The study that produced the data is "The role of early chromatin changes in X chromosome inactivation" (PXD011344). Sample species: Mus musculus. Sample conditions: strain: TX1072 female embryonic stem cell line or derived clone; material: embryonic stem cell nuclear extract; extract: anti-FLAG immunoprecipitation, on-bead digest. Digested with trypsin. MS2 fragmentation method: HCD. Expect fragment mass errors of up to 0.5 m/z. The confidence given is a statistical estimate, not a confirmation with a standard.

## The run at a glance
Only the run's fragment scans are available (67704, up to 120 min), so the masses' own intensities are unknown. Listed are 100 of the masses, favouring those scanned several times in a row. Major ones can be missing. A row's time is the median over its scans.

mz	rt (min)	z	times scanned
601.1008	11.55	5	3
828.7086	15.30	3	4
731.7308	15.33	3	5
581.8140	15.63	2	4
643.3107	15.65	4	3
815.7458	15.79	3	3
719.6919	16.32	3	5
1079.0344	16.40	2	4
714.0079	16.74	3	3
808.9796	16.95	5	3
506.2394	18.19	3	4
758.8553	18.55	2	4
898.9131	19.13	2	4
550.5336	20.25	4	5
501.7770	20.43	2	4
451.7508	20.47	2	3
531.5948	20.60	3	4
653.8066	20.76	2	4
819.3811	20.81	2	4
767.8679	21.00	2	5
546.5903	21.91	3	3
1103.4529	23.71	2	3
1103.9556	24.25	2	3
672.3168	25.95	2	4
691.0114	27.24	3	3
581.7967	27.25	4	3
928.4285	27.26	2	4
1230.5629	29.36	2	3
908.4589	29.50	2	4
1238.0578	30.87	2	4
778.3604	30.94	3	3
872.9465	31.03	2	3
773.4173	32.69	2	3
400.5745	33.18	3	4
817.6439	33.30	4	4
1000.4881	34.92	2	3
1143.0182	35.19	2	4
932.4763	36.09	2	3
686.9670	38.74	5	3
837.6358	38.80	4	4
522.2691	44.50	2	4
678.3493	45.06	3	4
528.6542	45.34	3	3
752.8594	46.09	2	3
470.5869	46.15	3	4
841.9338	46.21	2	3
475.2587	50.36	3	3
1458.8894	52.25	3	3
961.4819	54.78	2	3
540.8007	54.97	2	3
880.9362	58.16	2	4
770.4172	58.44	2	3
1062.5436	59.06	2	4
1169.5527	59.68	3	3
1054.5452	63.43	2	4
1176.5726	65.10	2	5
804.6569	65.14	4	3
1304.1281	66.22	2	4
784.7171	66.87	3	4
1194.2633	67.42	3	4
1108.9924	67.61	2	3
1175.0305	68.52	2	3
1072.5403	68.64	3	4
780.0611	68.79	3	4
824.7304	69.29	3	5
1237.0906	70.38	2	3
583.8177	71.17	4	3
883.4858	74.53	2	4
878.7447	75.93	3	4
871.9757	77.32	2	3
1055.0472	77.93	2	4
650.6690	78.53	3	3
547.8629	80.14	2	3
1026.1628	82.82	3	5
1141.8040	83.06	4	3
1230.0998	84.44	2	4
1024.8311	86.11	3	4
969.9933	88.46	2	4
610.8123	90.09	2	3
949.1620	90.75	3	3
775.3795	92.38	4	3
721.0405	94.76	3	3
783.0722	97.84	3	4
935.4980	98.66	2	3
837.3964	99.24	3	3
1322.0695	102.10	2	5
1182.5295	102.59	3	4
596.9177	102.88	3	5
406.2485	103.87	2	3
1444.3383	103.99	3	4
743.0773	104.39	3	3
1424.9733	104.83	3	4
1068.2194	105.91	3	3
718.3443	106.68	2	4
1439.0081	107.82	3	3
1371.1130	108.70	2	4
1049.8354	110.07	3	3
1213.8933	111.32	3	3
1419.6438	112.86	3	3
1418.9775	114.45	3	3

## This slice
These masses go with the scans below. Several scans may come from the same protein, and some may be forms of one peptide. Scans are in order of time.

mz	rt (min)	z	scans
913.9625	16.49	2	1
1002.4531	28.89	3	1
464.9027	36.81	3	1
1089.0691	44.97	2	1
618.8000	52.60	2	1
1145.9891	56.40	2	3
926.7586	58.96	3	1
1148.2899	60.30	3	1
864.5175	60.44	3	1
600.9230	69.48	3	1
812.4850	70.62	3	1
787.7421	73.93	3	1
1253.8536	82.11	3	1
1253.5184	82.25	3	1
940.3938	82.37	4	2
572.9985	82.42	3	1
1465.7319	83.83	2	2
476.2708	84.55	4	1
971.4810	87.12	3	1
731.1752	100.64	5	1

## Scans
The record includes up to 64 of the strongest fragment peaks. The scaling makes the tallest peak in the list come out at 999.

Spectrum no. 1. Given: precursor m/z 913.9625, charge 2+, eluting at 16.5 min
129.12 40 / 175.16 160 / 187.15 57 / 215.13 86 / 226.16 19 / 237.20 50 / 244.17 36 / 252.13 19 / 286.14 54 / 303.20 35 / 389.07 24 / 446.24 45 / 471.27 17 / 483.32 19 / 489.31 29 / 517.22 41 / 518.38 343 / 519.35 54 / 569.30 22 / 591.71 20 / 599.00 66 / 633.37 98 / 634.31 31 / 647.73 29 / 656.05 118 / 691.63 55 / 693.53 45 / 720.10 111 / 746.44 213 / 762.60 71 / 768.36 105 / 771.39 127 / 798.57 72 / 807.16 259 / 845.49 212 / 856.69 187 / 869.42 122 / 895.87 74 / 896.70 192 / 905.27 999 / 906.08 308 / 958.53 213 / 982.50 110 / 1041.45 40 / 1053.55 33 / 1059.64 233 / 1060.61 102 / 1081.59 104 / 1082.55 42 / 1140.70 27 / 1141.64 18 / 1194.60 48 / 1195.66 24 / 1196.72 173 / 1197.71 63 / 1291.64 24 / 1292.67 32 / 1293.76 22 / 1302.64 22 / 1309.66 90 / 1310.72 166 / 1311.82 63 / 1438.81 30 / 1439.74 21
ID: DVACGANHTLVLDSQKR
Assignment confidence: 99%
Other candidates: nothing close
From: Protein RCC2 (Rcc2, Q8BK67)
Fragment matches: precursor-H2O^2 905.27; y4 518.38; y15^2 807.16; y9 1059.64; y8 958.53; y6 746.44; y7 845.49; y16^2 856.69; y10 1196.72; y11 1310.72; y1 175.16; y14^2 771.39; b9 869.42; y11^2 656.05; y13^2 720.10; b10 982.50; b8 768.36; b11 1081.59; y9 iso1 1060.61; y5 633.37; b13 1309.66; b2 215.13; y10^2 599.00; y11 iso1 1311.82; y10 iso1 1197.71; a2 187.15; y12^2 691.63; b3 286.14; y4 iso1 519.35; b12 1194.60; b5 446.24; b11 iso1 1082.55; b6 517.22; y2 303.20; a11 1053.55; y5 iso1 634.31; y13 1438.81; a6 489.31; b13-H2O 1291.64; b12 iso1 1195.66; b4 389.07; y13 iso1 1439.74

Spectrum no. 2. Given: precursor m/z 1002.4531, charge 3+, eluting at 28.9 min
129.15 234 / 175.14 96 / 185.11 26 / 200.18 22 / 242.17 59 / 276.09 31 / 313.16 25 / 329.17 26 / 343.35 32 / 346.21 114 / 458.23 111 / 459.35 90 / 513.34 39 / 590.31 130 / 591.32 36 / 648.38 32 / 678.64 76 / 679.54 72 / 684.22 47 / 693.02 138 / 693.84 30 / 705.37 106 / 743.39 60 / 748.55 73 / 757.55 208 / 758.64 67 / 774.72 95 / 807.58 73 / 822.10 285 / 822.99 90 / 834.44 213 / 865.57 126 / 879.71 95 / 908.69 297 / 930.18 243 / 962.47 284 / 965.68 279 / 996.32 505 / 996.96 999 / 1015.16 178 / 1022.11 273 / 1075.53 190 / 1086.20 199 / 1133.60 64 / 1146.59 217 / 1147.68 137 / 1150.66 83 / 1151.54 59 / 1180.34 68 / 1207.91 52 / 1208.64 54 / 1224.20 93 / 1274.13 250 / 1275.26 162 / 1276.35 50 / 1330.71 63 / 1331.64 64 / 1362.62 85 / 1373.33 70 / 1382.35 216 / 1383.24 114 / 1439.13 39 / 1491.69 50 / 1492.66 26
ID: KLTDTSKDDENHEESEALQEDMLGNR selected as M+1
Assignment confidence: 90%
Other candidates: nothing close
From: Cell division cycle and apoptosis regulator protein 1 (Ccar1, Q8CH18)
Fragment matches: precursor-H2O^3 996.32; b14^2 822.10; y8 962.47; b17^2 965.68; b18^2 1022.11; b16^2 930.18; y10 1146.59; y24^2 1382.35; y7 834.44; b13^2 757.55; b19^2 1086.20; y9 1075.53; b12^2 693.02; y10 iso1 1147.68; y5 590.31; b15^2 865.57; y3 346.21; b4 458.23; y6 705.37; y1 175.14; y15^2 879.71; y12 1362.62; b20^2 1150.66; b13-H2O^2 748.55; b10 1133.60; y23^2 1331.64; b2 242.17; b21^2 1207.91; y13 1491.69; y5 iso1 591.32; b3 343.35; y13 iso1 1492.66; y3-NH3 329.17

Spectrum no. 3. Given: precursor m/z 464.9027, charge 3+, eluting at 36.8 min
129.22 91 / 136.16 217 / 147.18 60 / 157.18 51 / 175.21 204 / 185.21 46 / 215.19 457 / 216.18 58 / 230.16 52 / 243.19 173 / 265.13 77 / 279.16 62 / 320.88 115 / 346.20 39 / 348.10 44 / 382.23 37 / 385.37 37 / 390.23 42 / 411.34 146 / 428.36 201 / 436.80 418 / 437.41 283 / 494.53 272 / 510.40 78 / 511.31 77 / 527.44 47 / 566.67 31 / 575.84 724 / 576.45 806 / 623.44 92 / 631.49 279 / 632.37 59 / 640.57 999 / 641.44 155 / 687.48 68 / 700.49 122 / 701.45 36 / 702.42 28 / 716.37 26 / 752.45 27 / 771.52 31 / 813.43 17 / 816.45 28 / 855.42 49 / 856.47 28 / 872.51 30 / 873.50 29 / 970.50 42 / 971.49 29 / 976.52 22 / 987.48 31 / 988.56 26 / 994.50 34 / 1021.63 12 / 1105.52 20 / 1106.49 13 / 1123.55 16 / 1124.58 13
ID: IEYDCELVPRR
Assignment confidence: 99%
Other candidates: nothing close
From: Protein RCC2 (Rcc2, Q8BK67)
Fragment matches: y5 or y10^2 640.57; y9^2 575.84; a2 215.19; y7^2 436.80; y10-H2O^2 631.49; y8^2 494.53; Y immonium 136.16; y1 175.21; y3 428.36; b2 243.19; y3-NH3 411.34; y5^2 320.88; y5-NH3 623.44; y4-NH3 510.40; y4 527.44; y6^2 385.37; y8 987.48; y7 872.51

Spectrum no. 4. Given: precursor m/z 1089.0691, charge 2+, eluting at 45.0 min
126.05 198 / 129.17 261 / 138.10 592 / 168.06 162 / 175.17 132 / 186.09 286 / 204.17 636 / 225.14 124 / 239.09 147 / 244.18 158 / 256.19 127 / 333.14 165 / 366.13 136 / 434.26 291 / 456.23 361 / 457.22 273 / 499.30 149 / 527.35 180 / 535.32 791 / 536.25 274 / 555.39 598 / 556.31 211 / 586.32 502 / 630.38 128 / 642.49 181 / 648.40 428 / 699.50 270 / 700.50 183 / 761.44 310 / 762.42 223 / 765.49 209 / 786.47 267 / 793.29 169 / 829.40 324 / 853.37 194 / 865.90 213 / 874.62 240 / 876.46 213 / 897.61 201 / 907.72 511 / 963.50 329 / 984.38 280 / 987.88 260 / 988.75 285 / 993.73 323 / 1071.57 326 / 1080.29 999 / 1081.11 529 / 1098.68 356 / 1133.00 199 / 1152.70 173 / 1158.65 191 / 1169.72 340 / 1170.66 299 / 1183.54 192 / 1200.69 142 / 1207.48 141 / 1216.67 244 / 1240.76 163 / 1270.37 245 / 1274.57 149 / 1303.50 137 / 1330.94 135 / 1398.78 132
ID: VRTVVSGSC(+47.98)AAHSLLITTEGK
Assignment confidence: 90%
Other candidates: nothing close
From: Protein RCC2 (Rcc2, Q8BK67)
Fragment matches: precursor-H2O^2 1080.29; y5 535.32; y2 204.17; b5 555.39; y6 648.40; b4 456.23; y10 1098.68; y11 1169.72; y7 761.44; y11 iso1 1170.66; y4 434.26; y2-H2O 186.09; y5 iso1 536.25; b7 699.50; b8 786.47; y1-H2O 129.17; b12 1216.67; y8 874.62; b5 iso1 556.31; b15^2 765.49; b6 642.49; a5 527.35; y11-NH3 1152.70; y3 333.14; y12 1240.76; b13 1303.50; b14-H2O 1398.78; y6-H2O 630.38; b2 256.19

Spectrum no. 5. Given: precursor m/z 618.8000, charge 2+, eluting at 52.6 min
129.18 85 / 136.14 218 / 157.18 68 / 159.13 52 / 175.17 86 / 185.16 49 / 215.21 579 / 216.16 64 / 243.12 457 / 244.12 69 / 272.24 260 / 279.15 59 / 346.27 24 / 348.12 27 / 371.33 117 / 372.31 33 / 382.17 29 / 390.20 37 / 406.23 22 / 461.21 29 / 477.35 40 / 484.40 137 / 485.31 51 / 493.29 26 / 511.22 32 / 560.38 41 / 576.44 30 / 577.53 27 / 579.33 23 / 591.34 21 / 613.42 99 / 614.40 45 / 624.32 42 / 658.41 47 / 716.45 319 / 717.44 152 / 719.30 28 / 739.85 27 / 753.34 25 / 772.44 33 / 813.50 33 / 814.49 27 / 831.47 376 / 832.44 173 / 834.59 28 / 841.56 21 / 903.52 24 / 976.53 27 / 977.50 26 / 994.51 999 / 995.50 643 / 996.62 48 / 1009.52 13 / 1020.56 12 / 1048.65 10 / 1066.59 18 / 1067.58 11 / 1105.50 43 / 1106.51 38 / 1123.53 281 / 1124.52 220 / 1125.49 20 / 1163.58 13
Compared with scan 3, the neutral mass is about 156.10 Da lighter. Recurring here: scan 3's b2 and y1. Shifted by that mass: that scan's y3 to 272.24 (y2 here), y4 to 371.33 (y3 here), y7 to 716.45 (y6 here), y8 to 831.47 (y7 here).
ID: IEYDCELVPR
Assignment confidence: 99%
Other candidates: nothing close
From: Protein RCC2 (Rcc2, Q8BK67)
Fragment matches: y8 994.51; y8 iso1 995.50; a2 215.21; b2 243.12; y7 831.47; y6 716.45; y9 1123.53; y2 272.24; y9 iso1 1124.52; Y immonium 136.14; y7 iso1 832.44; y6 iso1 717.44; y4 484.40; y3 371.33; y5 613.42; y1 175.17; y1-H2O 157.18; y4 iso1 485.31; y5 iso1 614.40; y9-H2O 1105.50; b5 624.32; y3 iso1 372.31; y7-H2O 813.50; y8-H2O 976.53; a4 493.29; b6 753.34; b3 406.23

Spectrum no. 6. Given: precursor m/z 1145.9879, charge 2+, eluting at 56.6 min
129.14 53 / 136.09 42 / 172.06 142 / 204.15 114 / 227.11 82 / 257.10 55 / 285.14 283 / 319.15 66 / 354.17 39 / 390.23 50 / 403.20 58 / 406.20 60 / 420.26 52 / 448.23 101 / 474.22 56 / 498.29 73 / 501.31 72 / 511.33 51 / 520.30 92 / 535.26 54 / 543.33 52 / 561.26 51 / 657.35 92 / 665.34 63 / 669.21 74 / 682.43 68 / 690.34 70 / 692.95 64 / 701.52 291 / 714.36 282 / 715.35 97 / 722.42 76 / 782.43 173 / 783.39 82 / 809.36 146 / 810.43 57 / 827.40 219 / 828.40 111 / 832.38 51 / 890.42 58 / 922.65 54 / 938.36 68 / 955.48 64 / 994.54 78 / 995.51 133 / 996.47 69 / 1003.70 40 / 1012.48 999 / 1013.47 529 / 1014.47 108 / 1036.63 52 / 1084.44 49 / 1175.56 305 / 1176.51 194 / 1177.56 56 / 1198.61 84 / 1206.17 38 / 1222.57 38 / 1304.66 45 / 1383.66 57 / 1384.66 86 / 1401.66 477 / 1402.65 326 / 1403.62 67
ID: GNLYSFGC(+47.98)PEYGQLGHNSDGK
Assignment confidence: 90%
Other candidates: nothing close
From: Protein RCC2 (Rcc2, Q8BK67)
Fragment matches: y10 1012.48; y10 iso1 1013.47; y13 1401.66; y13 iso1 1402.65; y11 1175.56; y13^2 701.52; b3 285.14; y7 714.36; y8 827.40; y11 iso1 1176.51; y8-H2O 809.36; b2 172.06; y10-NH3 995.51; y2 204.15; y8 iso1 828.40; b4 448.23; y7 iso1 715.35; y6 657.35; y5 520.30; y13-NH3 1384.66; y10-H2O 994.54; b7-NH3 722.42; y10-NH3 iso1 996.47; b6 682.43; y9-NH3 938.36; y3 319.15; y9 955.48; b6-NH3 665.34; y4 406.20; b8 890.42; y13-H2O 1383.66; a3 257.10; b5 535.26; y1-H2O 129.14; a4 420.26; y12 1304.66; Y immonium 136.09

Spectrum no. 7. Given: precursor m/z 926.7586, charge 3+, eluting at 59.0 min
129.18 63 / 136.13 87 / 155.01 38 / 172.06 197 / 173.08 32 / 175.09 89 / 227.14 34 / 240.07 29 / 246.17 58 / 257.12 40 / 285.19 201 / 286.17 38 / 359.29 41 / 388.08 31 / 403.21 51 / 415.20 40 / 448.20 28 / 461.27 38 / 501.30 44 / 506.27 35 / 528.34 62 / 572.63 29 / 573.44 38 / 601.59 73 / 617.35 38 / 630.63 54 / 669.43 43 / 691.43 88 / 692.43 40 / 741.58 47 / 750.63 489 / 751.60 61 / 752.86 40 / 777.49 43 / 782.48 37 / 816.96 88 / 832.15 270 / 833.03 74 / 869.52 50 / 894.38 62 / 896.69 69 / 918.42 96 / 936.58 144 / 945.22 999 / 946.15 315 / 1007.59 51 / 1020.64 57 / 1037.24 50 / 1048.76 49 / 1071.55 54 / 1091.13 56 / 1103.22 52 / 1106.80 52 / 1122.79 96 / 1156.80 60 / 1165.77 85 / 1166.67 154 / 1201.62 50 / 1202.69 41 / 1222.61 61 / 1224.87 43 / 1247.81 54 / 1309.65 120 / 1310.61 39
Relative to scan 6, the neutral mass is about 487.29 Da heavier. Shared peaks include that scan's b2, b3 and b4. Shifted by that mass, divided by the ion's charge: scan 6's y2 to 691.43 (y6 here), y5 to 1007.59 (y9 here), y7 to 1201.62 (y11 here), y13^2 to 945.22 (y17^2 here).
ID: GNLYSFGC(+47.98)PEYGQLGHNSDGKFIAR
Assignment confidence: 90%
Other candidates: nothing close
From: Protein RCC2 (Rcc2, Q8BK67)
Fragment matches: y17^2 945.22; y14^2 750.63; y15^2 or y22^3 832.15; b3 285.19; b2 172.06; y20^2 1122.79; y1 175.09; y6 691.43; Y immonium 136.13; y21^2 1165.77; y16^2 896.69; y2 246.17; y18^2 1020.64; y22^2 1247.81; y9 1007.59; y11 1201.62; y3 359.29; y11 iso1 1202.69; a3 257.12; y6 iso1 692.43; b2-NH3 155.01; y5-NH3 617.35; y4 506.27; b4 448.20

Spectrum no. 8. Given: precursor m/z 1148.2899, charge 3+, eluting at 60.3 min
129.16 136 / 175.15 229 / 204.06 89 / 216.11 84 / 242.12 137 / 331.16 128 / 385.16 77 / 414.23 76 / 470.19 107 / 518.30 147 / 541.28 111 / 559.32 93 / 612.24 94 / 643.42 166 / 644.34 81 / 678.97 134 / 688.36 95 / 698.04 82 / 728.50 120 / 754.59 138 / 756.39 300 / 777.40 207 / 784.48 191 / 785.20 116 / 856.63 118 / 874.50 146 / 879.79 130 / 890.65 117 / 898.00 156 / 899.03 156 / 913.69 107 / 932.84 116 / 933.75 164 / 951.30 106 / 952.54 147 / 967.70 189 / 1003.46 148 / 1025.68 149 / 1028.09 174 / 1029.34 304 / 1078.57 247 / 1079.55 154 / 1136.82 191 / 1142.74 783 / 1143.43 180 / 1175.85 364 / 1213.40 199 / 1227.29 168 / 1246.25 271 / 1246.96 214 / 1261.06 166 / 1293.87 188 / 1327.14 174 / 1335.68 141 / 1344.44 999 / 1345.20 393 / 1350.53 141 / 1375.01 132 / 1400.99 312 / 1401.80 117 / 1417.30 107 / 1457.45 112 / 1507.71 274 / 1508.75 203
Compared with scan 1, this peptide measures about 1615.94 Da heavier. Recurring here: that scan's y1, y4 and y16^2.
ID: TKDGQILPVPNVVVRDVACGANHTLVLDSQKR
Assignment confidence: 90%
Other candidates: nothing close
From: Protein RCC2 (Rcc2, Q8BK67)
Fragment matches: y25^2 1344.44; precursor-H2O^3 1142.74; y26^2 1400.99; b7 756.39; y23^2 1246.25; y1 175.15; b6 643.42; b19^2 1003.46; y4 518.30; b9 952.54; y6-H2O or a7 728.50; y16^2 856.63; y27^2 1457.45; b20^3 688.36; b6 iso1 644.34; b4-NH3 385.16; y3-NH3 414.23

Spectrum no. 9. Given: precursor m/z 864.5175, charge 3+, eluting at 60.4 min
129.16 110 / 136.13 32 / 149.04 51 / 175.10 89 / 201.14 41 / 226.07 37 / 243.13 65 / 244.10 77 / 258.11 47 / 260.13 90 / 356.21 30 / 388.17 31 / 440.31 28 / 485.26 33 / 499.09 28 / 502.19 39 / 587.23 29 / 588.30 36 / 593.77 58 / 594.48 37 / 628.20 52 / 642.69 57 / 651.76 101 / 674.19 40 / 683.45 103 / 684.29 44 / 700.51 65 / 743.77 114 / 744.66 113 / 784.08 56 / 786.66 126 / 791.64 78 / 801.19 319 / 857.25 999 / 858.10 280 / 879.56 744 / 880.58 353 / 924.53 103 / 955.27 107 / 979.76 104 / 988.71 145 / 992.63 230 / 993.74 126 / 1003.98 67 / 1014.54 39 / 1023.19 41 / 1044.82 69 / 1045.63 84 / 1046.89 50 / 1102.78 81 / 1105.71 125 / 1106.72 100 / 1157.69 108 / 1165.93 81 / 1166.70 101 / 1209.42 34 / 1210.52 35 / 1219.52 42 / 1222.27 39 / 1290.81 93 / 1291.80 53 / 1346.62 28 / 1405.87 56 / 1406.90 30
ID: RVAIFIEKTKDGQILPVPNVVVR
Assignment confidence: 99%
Other candidates: nothing close
From: Protein RCC2 (Rcc2, Q8BK67)
Fragment matches: b15^2 857.25; y8 879.56; y8 iso1 880.58; y9 992.63; y9 iso1 993.74; y10 1105.71; b13^2 743.77; a1 129.16; b17^2 955.27; y6 683.45; b11^2 651.76; y10 iso1 1106.72; y12 1290.81; y1 175.10; b14-H2O^2 791.64; b6 700.51; y13 1405.87; y12 iso1 1291.80; y6 iso1 684.29; y3-NH3 356.21; y13 iso1 1406.90; b5 587.23; b4 440.31

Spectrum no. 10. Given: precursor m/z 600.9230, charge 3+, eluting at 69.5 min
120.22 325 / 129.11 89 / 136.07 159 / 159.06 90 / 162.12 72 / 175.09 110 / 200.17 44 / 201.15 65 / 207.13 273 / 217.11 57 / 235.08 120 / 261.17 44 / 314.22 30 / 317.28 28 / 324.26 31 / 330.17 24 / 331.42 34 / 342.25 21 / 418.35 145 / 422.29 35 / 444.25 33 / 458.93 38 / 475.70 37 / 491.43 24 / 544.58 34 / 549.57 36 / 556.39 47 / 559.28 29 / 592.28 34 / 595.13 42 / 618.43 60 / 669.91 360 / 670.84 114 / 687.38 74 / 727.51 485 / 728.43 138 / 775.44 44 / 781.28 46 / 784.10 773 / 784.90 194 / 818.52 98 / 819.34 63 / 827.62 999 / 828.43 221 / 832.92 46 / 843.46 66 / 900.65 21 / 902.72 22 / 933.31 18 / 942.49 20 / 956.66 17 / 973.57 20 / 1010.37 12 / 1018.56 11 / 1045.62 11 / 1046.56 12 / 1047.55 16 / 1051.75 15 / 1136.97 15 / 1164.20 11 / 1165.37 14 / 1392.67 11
ID: FSLDCPSCD(-18.01)M(+15.99)MELRR
Assignment confidence: 45%
Other candidates: FSLDCPS(-18.01)CDM(+15.99)MELRR (confidence 30%); FSLDCPSCDM(+15.99)ME(-18.01)LRR (confidence 5%); other (confidence 20%)
From: Cell division cycle and apoptosis regulator protein 1 (Ccar1, Q8CH18)
Fragment matches for the first candidate: y14^2 827.62; y13^2 784.10; y12^2 727.51; y11^2 669.91; F immonium 120.22; a2 207.13; b8-H2O^2 418.35; b2 235.08; y1 175.09; y14-H2O^2 818.52; y5-NH3 687.38; y10^2 618.43; b2-H2O 217.11; y4-NH3 556.39; precursor-H2O^3 595.13; b9^2 475.70; y2 331.42; y3 444.25; y2-NH3 314.22; b3-H2O 330.17

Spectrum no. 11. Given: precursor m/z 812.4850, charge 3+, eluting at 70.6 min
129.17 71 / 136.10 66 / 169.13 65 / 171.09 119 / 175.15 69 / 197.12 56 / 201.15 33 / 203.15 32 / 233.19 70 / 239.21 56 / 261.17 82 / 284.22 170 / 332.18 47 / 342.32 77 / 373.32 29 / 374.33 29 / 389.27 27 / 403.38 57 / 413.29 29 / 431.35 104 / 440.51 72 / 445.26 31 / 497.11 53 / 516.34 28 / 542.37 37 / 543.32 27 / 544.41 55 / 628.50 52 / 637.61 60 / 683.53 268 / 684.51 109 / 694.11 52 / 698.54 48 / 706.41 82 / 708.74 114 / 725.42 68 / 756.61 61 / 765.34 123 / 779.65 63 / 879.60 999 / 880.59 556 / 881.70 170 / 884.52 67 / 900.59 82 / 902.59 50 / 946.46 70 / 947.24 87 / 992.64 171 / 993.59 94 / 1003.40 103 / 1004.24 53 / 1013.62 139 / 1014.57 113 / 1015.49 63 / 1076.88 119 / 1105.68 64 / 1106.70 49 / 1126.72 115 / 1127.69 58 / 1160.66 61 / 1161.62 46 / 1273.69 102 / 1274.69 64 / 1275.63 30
Against scan 9, the neutral mass is about 156.10 Da lighter. Shared peaks include scan 9's y1, y6, y8, y9 and y10. Moved by the same mass: scan 9's b4 to 284.22 (b3 here), b5 to 431.35 (b4 here), b6 to 544.41 (b5 here).
ID: VAIFIEKTKDGQILPVPNVVVR
Assignment confidence: 99%
Other candidates: nothing close
From: Protein RCC2 (Rcc2, Q8BK67)
Fragment matches: y8 879.60; y8 iso1 880.59; y6 683.53; y9 992.64; b3 284.22; b9-NH3 1013.62; b2 171.09; y19^2 1076.88; b9-NH3 iso1 1014.57; y6 iso1 684.51; b4 431.35; y18^2 1003.40; y9 iso1 993.59; y6^2 342.32; y8^2 440.51; y1 175.15; b8-H2O 884.52; y10 1105.68; b5 544.41; b8 902.59; y10 iso1 1106.70; b4-H2O 413.29; y3 373.32

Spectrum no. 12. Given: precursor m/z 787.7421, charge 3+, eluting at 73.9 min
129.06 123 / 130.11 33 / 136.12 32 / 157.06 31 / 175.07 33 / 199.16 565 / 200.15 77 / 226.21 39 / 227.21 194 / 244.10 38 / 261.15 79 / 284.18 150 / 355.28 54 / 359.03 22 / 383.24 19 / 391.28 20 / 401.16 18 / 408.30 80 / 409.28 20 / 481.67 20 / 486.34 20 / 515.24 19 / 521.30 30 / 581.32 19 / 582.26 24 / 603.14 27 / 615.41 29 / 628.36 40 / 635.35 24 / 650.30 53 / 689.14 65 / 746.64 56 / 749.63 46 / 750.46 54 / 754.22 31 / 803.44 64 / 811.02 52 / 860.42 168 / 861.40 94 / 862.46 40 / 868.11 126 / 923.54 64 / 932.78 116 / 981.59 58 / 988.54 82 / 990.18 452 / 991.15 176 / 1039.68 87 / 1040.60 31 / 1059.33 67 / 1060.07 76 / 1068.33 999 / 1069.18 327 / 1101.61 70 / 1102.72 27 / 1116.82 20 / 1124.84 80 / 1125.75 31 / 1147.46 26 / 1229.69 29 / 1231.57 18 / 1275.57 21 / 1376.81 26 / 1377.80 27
ID: IIGVDENEDFQLKGPANIFNK
Assignment confidence: 90%
Other candidates: IIGVDENEDFQIKGPANIFNK (confidence 10%)
From: LINE-1 retrotransposable element ORF1 protein (O08905)
Fragment matches for the first candidate: y19^2 1068.33; a2 199.16; y17^2 990.18; b2 227.21; y8 860.42; b3 284.18; y15^2 868.11; y1-H2O 129.06; y16^2 932.78; y8 iso1 861.40; y18^2 1039.68; y9 988.54; y20^2 1124.84; y3 408.30; y2 261.15; y10 1101.61; y12^2 689.14; y7 803.44; y16-H2O^2 923.54; y13^2 746.64; a4 355.28; y14^2 811.02; y2-NH3 244.10; y4 521.30; y11^2 615.41; y11 1229.69; y10 iso1 1102.72; y12 iso1 1377.80; y12 1376.81; y5 635.35; y3-NH3 391.28; y3 iso1 409.28; b4 383.24

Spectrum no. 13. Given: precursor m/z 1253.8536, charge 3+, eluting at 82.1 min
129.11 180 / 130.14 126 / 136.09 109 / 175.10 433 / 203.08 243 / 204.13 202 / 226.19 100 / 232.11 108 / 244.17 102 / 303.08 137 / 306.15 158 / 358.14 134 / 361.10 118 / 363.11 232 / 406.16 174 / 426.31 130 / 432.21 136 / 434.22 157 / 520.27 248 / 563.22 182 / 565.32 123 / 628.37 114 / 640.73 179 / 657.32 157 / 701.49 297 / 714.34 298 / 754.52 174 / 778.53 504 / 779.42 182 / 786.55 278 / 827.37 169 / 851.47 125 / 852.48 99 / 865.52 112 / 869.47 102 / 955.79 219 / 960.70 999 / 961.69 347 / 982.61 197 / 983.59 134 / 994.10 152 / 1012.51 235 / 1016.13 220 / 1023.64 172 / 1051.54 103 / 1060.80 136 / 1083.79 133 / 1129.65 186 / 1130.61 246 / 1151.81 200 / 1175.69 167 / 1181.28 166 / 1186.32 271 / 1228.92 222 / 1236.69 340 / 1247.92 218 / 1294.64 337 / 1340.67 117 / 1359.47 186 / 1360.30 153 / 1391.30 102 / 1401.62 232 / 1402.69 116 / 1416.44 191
ID: unidentified

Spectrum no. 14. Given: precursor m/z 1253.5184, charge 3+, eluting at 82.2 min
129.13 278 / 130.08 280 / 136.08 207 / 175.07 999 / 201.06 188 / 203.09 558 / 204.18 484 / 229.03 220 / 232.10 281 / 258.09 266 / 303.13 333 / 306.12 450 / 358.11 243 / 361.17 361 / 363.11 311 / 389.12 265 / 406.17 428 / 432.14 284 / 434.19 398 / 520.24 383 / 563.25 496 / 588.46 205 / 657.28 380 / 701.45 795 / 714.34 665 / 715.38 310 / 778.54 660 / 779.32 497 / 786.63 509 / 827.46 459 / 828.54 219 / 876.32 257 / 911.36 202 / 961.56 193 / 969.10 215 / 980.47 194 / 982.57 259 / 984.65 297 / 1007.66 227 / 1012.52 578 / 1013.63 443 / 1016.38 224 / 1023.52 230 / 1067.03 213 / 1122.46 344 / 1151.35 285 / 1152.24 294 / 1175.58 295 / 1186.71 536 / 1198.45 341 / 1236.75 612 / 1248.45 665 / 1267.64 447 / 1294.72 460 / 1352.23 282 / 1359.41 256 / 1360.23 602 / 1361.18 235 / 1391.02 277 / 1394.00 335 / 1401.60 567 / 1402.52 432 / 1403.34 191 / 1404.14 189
Against scan 6, this peptide measures about 1467.57 Da heavier. The peaks in common include that scan's y5, y6, y7, y8, y10, y11, y13 and y13^2.
ID: MACGAEFS(-18.01)MLM(+15.99)DCKGNLYSFGCPEYGQLGHNSDGK
Assignment confidence: 75%
Other candidates: MACGAEFS(-18.01)M(+15.99)LMDCKGNLYSFGCPEYGQLGHNSDGK (confidence 10%); other (confidence 15%)
From: Protein RCC2 (Rcc2, Q8BK67)
Fragment matches for the first candidate: a2 175.07; y13^2 701.45; y7 714.34; y10 1012.52; y13 1401.60; b2 203.09; b6 563.25; y2 204.18; y8 827.46; b3 306.12; y10 iso1 1013.63; y13 iso1 1402.52; y4 406.17; b5 434.19; y5 520.24; y6 657.28; y21^2 1122.46; b4 363.11; y7 iso1 715.38; y11 1175.58; y32^3 1152.24; y1-NH3 130.08; y1-H2O 129.13; y4-NH3 389.12; b18^2 982.57; b10 1023.52; y8 iso1 828.54; Y immonium 136.08; y11^2 588.46

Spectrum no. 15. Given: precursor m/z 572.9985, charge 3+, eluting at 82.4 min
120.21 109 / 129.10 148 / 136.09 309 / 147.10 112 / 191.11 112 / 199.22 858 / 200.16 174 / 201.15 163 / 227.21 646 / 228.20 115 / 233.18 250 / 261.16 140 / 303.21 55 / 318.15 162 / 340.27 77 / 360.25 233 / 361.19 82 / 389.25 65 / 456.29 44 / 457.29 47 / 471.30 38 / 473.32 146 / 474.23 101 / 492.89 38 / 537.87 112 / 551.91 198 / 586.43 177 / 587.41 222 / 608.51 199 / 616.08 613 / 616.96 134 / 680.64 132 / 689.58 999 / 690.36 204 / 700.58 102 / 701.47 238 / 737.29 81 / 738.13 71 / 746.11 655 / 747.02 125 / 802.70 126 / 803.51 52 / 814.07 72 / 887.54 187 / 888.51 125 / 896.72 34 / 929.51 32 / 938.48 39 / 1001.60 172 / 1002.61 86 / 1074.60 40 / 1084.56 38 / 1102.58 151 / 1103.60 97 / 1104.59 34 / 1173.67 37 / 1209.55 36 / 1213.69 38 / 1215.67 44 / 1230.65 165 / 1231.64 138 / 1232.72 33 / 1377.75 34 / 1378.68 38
ID: LLIFGATNWDLIGRK
Assignment confidence: 99%
Other candidates: nothing close
From: Protein RCC2 (Rcc2, Q8BK67)
Fragment matches: y12^2 689.58; a2 199.22; y13^2 746.11; b2 227.21; y11^2 616.08; y6 701.47; y3 360.25; y10^2 or a6 587.41; y9^2 551.91; y7 887.54; y5 586.43; y8 1001.60; y11 1230.65; y9 1102.58; y1-H2O 129.10; y4 473.32; y11 iso1 1231.64; y14^2 802.70; y7 iso1 888.51; y1 147.10; F immonium 120.21; y9 iso1 1103.60; y8 iso1 1002.61; y3 iso1 361.19; b3 340.27; y2 303.21; y4-NH3 456.29; y9-H2O 1084.56; y11-NH3 1213.69; y10 1173.67; y12 1377.75

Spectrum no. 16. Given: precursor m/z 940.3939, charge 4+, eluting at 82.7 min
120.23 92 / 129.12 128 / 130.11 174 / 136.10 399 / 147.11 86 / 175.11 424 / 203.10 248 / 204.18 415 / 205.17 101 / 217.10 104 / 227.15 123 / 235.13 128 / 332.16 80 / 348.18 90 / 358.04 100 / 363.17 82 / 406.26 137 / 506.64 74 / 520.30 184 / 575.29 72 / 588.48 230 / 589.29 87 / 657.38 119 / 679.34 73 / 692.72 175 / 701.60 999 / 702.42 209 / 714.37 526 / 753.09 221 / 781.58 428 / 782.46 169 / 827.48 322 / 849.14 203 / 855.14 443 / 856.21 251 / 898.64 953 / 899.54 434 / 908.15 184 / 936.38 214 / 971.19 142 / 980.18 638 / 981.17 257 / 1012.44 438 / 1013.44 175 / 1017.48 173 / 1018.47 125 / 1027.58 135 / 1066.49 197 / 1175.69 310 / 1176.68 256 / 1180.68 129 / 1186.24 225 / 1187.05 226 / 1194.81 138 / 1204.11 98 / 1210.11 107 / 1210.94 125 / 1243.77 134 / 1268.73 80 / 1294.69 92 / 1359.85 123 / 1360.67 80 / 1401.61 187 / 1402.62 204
ID: MACGAE(-18.01)FSM(+15.99)LMDCKGNLYSFGCPEYGQLGHNSDGK
Assignment confidence: 35%
Other candidates: MACGAEFS(-18.01)M(+15.99)LMDCKGNLYSFGCPEYGQLGHNSDGK (confidence 35%); MACGAE(-18.01)FSMLM(+15.99)DCKGNLYSFGCPEYGQLGHNSDGK (confidence 10%); MACGAEFSM(+15.99)LMD(-18.01)CKGNLYSFGCPEYGQLGHNSDGK (confidence 5%); other (confidence 15%)
From: Protein RCC2 (Rcc2, Q8BK67)
Fragment matches for the first candidate: y13^2 701.60; y17^2 898.64; y18^2 980.18; y7 714.37; y16^2 855.14; y10 1012.44; y15^2 781.58; a2 175.11; y2 204.18; Y immonium 136.10; y8 827.48; y11 1175.69; y11 iso1 1176.68; b2 203.10; y11^2 588.48; y14^2 753.09; b26^2 1402.62; y13 1401.61; y5 520.30; y10 iso1 1013.44; y1-NH3 130.11; y18-H2O^2 971.19; y4 406.26; y19-H2O^2 1027.58; y1-H2O 129.12; y6 657.38; y34^3 1210.11; F immonium 120.23; y1 147.11; b4 363.17; y10^2 506.64

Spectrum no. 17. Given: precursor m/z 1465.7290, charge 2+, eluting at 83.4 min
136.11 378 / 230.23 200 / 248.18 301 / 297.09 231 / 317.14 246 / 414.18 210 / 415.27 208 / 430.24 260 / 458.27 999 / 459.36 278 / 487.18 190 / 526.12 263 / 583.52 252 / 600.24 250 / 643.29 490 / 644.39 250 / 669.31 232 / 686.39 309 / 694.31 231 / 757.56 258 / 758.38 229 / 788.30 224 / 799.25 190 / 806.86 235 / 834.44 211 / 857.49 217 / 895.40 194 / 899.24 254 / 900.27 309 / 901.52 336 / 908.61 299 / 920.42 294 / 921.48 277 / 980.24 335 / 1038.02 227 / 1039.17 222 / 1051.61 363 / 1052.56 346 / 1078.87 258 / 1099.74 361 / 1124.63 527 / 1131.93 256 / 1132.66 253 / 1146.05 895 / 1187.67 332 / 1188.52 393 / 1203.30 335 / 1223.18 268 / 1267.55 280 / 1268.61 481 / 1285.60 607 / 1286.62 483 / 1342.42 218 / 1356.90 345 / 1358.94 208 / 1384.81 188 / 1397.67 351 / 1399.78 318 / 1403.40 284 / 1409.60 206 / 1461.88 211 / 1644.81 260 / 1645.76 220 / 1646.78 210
ID: MGQLGLGNQTDAVPSPAQIMYNGQPITK selected as M+1
Assignment confidence: 35%
Other candidates: MGQLGLGNQTDAVPSPAQIMYN(+0.98)GQPITK (confidence 30%); MGQLGLGNQ(+0.98)TDAVPSPAQIMYNGQPITK (confidence 10%); MGQLGLGNQTDAVPSPAQIMYNGQ(+0.98)PITK (confidence 5%); other (confidence 20%)
From: Protein RCC2 (Rcc2, Q8BK67), if the peptide is right
Fragment matches for the first candidate: y4 458.27; b13 1285.60; y6 643.29; b13 iso1 1286.62; b13-NH3 1268.61; Y immonium 136.11; y9 1051.61; y27^2 1399.78; y2 248.18; y8 920.42; b13-H2O 1267.55; y4 iso1 459.36; y15 1644.81; b4 430.24; y7 757.56; b6 600.24; y6 iso1 644.39; b3 317.14; y15 iso1 1645.76; b5 487.18

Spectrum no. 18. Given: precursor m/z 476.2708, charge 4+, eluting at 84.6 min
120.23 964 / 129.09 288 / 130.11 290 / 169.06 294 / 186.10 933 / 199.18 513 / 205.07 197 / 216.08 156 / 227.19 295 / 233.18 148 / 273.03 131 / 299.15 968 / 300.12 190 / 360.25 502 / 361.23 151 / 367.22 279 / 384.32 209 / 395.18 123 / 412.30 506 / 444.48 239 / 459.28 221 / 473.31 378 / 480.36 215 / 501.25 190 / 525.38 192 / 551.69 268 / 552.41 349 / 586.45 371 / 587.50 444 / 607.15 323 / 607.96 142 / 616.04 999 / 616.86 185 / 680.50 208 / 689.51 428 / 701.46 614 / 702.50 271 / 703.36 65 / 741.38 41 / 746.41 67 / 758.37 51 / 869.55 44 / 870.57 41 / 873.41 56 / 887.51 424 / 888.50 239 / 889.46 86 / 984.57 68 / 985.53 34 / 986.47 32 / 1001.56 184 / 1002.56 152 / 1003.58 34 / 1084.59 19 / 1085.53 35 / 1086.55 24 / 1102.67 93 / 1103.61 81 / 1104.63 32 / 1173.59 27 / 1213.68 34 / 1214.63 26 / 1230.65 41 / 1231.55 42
Against scan 15, the neutral mass is about 185.08 Da heavier. The peaks in common include that scan's y8, y9, y9^2, y10, y11, y11^2, y12^2 and y13^2. Moved by the same mass: scan 15's b2 to 412.30 (b4 here), b3 to 525.38 (b5 here).
ID: GQLLIFGATNWDLIGRK
Assignment confidence: 99%
Other candidates: nothing close
From: Protein RCC2 (Rcc2, Q8BK67)
Fragment matches: y11^2 616.04; b3 299.15; F immonium 120.23; b2 186.10; y6 701.46; b4 412.30; y3 360.25; y10^2 587.50; y12^2 689.51; y7 887.51; y4 473.31; y5 586.45; b2-NH3 169.06; y1-NH3 130.11; y1-H2O 129.09; y6 iso1 702.50; y9^2 551.69; y7^2 444.48; y7 iso1 888.50; a4 384.32; y12-H2O^2 680.50; b5 525.38; y8^2 501.25; y8 1001.56; y3 iso1 361.23; b4-NH3 395.18; y9 1102.67; y9 iso1 1103.61; y8-NH3 984.57; y13^2 746.41; y11 1230.65; y9-NH3 1085.53; y8-NH3 iso1 985.53; y11-NH3 1213.68; y10 1173.59; y11-NH3 iso1 1214.63; y9-NH3 iso1 1086.55; y9-H2O 1084.59

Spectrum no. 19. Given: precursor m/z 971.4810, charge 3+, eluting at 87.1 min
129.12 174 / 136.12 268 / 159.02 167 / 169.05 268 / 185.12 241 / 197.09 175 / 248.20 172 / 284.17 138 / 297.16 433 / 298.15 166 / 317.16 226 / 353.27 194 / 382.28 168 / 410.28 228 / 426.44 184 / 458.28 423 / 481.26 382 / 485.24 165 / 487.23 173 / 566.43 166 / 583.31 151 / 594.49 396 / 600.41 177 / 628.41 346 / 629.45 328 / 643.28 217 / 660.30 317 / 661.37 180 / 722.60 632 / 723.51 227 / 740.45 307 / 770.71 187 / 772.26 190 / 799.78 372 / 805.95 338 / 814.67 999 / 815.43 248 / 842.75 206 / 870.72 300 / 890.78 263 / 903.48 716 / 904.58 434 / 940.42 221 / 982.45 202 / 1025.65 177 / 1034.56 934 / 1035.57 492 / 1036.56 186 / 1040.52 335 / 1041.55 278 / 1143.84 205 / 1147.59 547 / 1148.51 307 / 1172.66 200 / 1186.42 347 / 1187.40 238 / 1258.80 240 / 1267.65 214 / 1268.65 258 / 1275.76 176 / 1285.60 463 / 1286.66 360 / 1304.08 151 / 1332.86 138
ID: MGQLGLGNQTDAVPSPAQIMYN(-17.03)GQPITK
Assignment confidence: 35%
Other candidates: other (confidence 65%)
From: Protein RCC2 (Rcc2, Q8BK67), if the peptide is right
Fragment matches: y15^2 814.67; y9 1034.56; y8 903.48; y13^2 722.60; y10 1147.59; y9 iso1 1035.57; b13 1285.60; y8 iso1 904.58; y4 458.28; b13 iso1 1286.66; b12 1186.42; y10 iso1 1148.51; y7 740.45; Y immonium 136.12; b13-NH3 1268.65; b12 iso1 1187.40; b3 317.16; b19^2 940.42; y6 or b13^2 643.28; b13-H2O or b25-H2O^2 1267.65; b10-H2O 982.45; b6 600.41; y11 1275.76; y1-H2O 129.12; b5 487.23; y2 248.20; b6-NH3 583.31

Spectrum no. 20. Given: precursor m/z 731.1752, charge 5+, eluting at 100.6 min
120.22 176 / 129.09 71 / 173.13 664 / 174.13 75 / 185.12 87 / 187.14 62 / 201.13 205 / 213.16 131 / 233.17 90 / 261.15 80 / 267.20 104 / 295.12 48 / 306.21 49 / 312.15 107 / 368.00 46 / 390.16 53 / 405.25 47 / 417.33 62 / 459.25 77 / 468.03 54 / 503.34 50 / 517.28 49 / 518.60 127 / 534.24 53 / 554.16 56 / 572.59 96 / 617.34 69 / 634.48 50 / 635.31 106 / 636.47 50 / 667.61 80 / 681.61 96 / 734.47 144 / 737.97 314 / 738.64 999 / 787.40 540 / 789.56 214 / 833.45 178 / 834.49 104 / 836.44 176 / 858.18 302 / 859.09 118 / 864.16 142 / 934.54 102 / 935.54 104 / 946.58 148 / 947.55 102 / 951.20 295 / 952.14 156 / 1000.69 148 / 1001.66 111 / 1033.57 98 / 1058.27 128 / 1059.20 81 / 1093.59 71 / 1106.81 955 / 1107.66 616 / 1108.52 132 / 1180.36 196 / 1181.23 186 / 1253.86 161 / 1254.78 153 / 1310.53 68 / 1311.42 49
ID: TVPAHVETVVLFFPDVWHCLPTRSEWETLSR
Assignment confidence: 98%
Other candidates: nothing close
From: Cell division cycle and apoptosis regulator protein 1 (Ccar1, Q8CH18)
Fragment matches: y18^2 1106.81; a2 173.13; y19^3 787.40; y12^2 or y18^3 737.97; y14^2 858.18; y15^2 951.20; y13^2 789.56; b2 201.13; y19^2 1180.36; y20^3 836.44; F immonium 120.22; y20^2 1253.86; y16^2 1000.69; b7 734.47; y17^2 1058.27; b9 934.54; b10 1033.57; y11^2 681.61; b4^2 185.12; y16^3 667.61; y4-NH3 459.25; y21^2 1310.53; b9^2 468.03; y15^3 634.48; b10^2 517.28; b7^2 368.00

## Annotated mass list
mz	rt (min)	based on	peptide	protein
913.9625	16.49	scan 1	DVACGANHTLVLDSQKR	Rcc2
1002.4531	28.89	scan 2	KLTDTSKDDENHEESEALQEDMLGNR selected as M+1	Ccar1
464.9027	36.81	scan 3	IEYDCELVPRR	Rcc2
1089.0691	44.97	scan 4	VRTVVSGSC(+47.98)AAHSLLITTEGK	Rcc2
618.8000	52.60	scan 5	IEYDCELVPR	Rcc2
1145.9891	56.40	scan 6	GNLYSFGC(+47.98)PEYGQLGHNSDGK	Rcc2
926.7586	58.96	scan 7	GNLYSFGC(+47.98)PEYGQLGHNSDGKFIAR	Rcc2
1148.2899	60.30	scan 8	TKDGQILPVPNVVVRDVACGANHTLVLDSQKR	Rcc2
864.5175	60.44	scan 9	RVAIFIEKTKDGQILPVPNVVVR	Rcc2
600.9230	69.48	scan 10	FSLDCPSCD(-18.01)M(+15.99)MELRR (site uncertain)	Ccar1
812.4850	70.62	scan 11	VAIFIEKTKDGQILPVPNVVVR	Rcc2
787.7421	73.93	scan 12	IIGVDENEDFQLKGPANIFNK	LINE-1 retrotransposable element ORF1 protein (O08905)
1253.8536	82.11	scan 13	no label	-
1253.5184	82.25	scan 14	MACGAEFS(-18.01)MLM(+15.99)DCKGNLYSFGCPEYGQLGHNSDGK (site uncertain)	Rcc2
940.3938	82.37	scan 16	MACGAE(-18.01)FSM(+15.99)LMDCKGNLYSFGCPEYGQLGHNSDGK (site uncertain)	Rcc2
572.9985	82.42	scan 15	LLIFGATNWDLIGRK	Rcc2
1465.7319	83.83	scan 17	MGQLGLGNQTDAVPSPAQIMYNGQPITK selected as M+1 (only a guess)	Rcc2, if the peptide is right
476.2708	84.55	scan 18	GQLLIFGATNWDLIGRK	Rcc2
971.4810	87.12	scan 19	MGQLGLGNQTDAVPSPAQIMYN(-17.03)GQPITK (only a guess)	Rcc2, if the peptide is right
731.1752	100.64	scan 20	TVPAHVETVVLFFPDVWHCLPTRSEWETLSR	Ccar1

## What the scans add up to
- Scans 1, 3, 4, 5, 6, 7, 8, 9, 11, 14, 15, 16 and 18: 12 peptides of Protein RCC2 (Rcc2, Q8BK67). These scans cover residues 102-118, 148-168, 257-295 and 299-348 of its 520 residues. Scans 17 and 19 may belong here too.
- Scans 2, 10 and 20: 3 peptides of Cell division cycle and apoptosis regulator protein 1 (Ccar1, Q8CH18). These scans cover residues 366-380, 558-588 and 974-999 of its 1146 residues.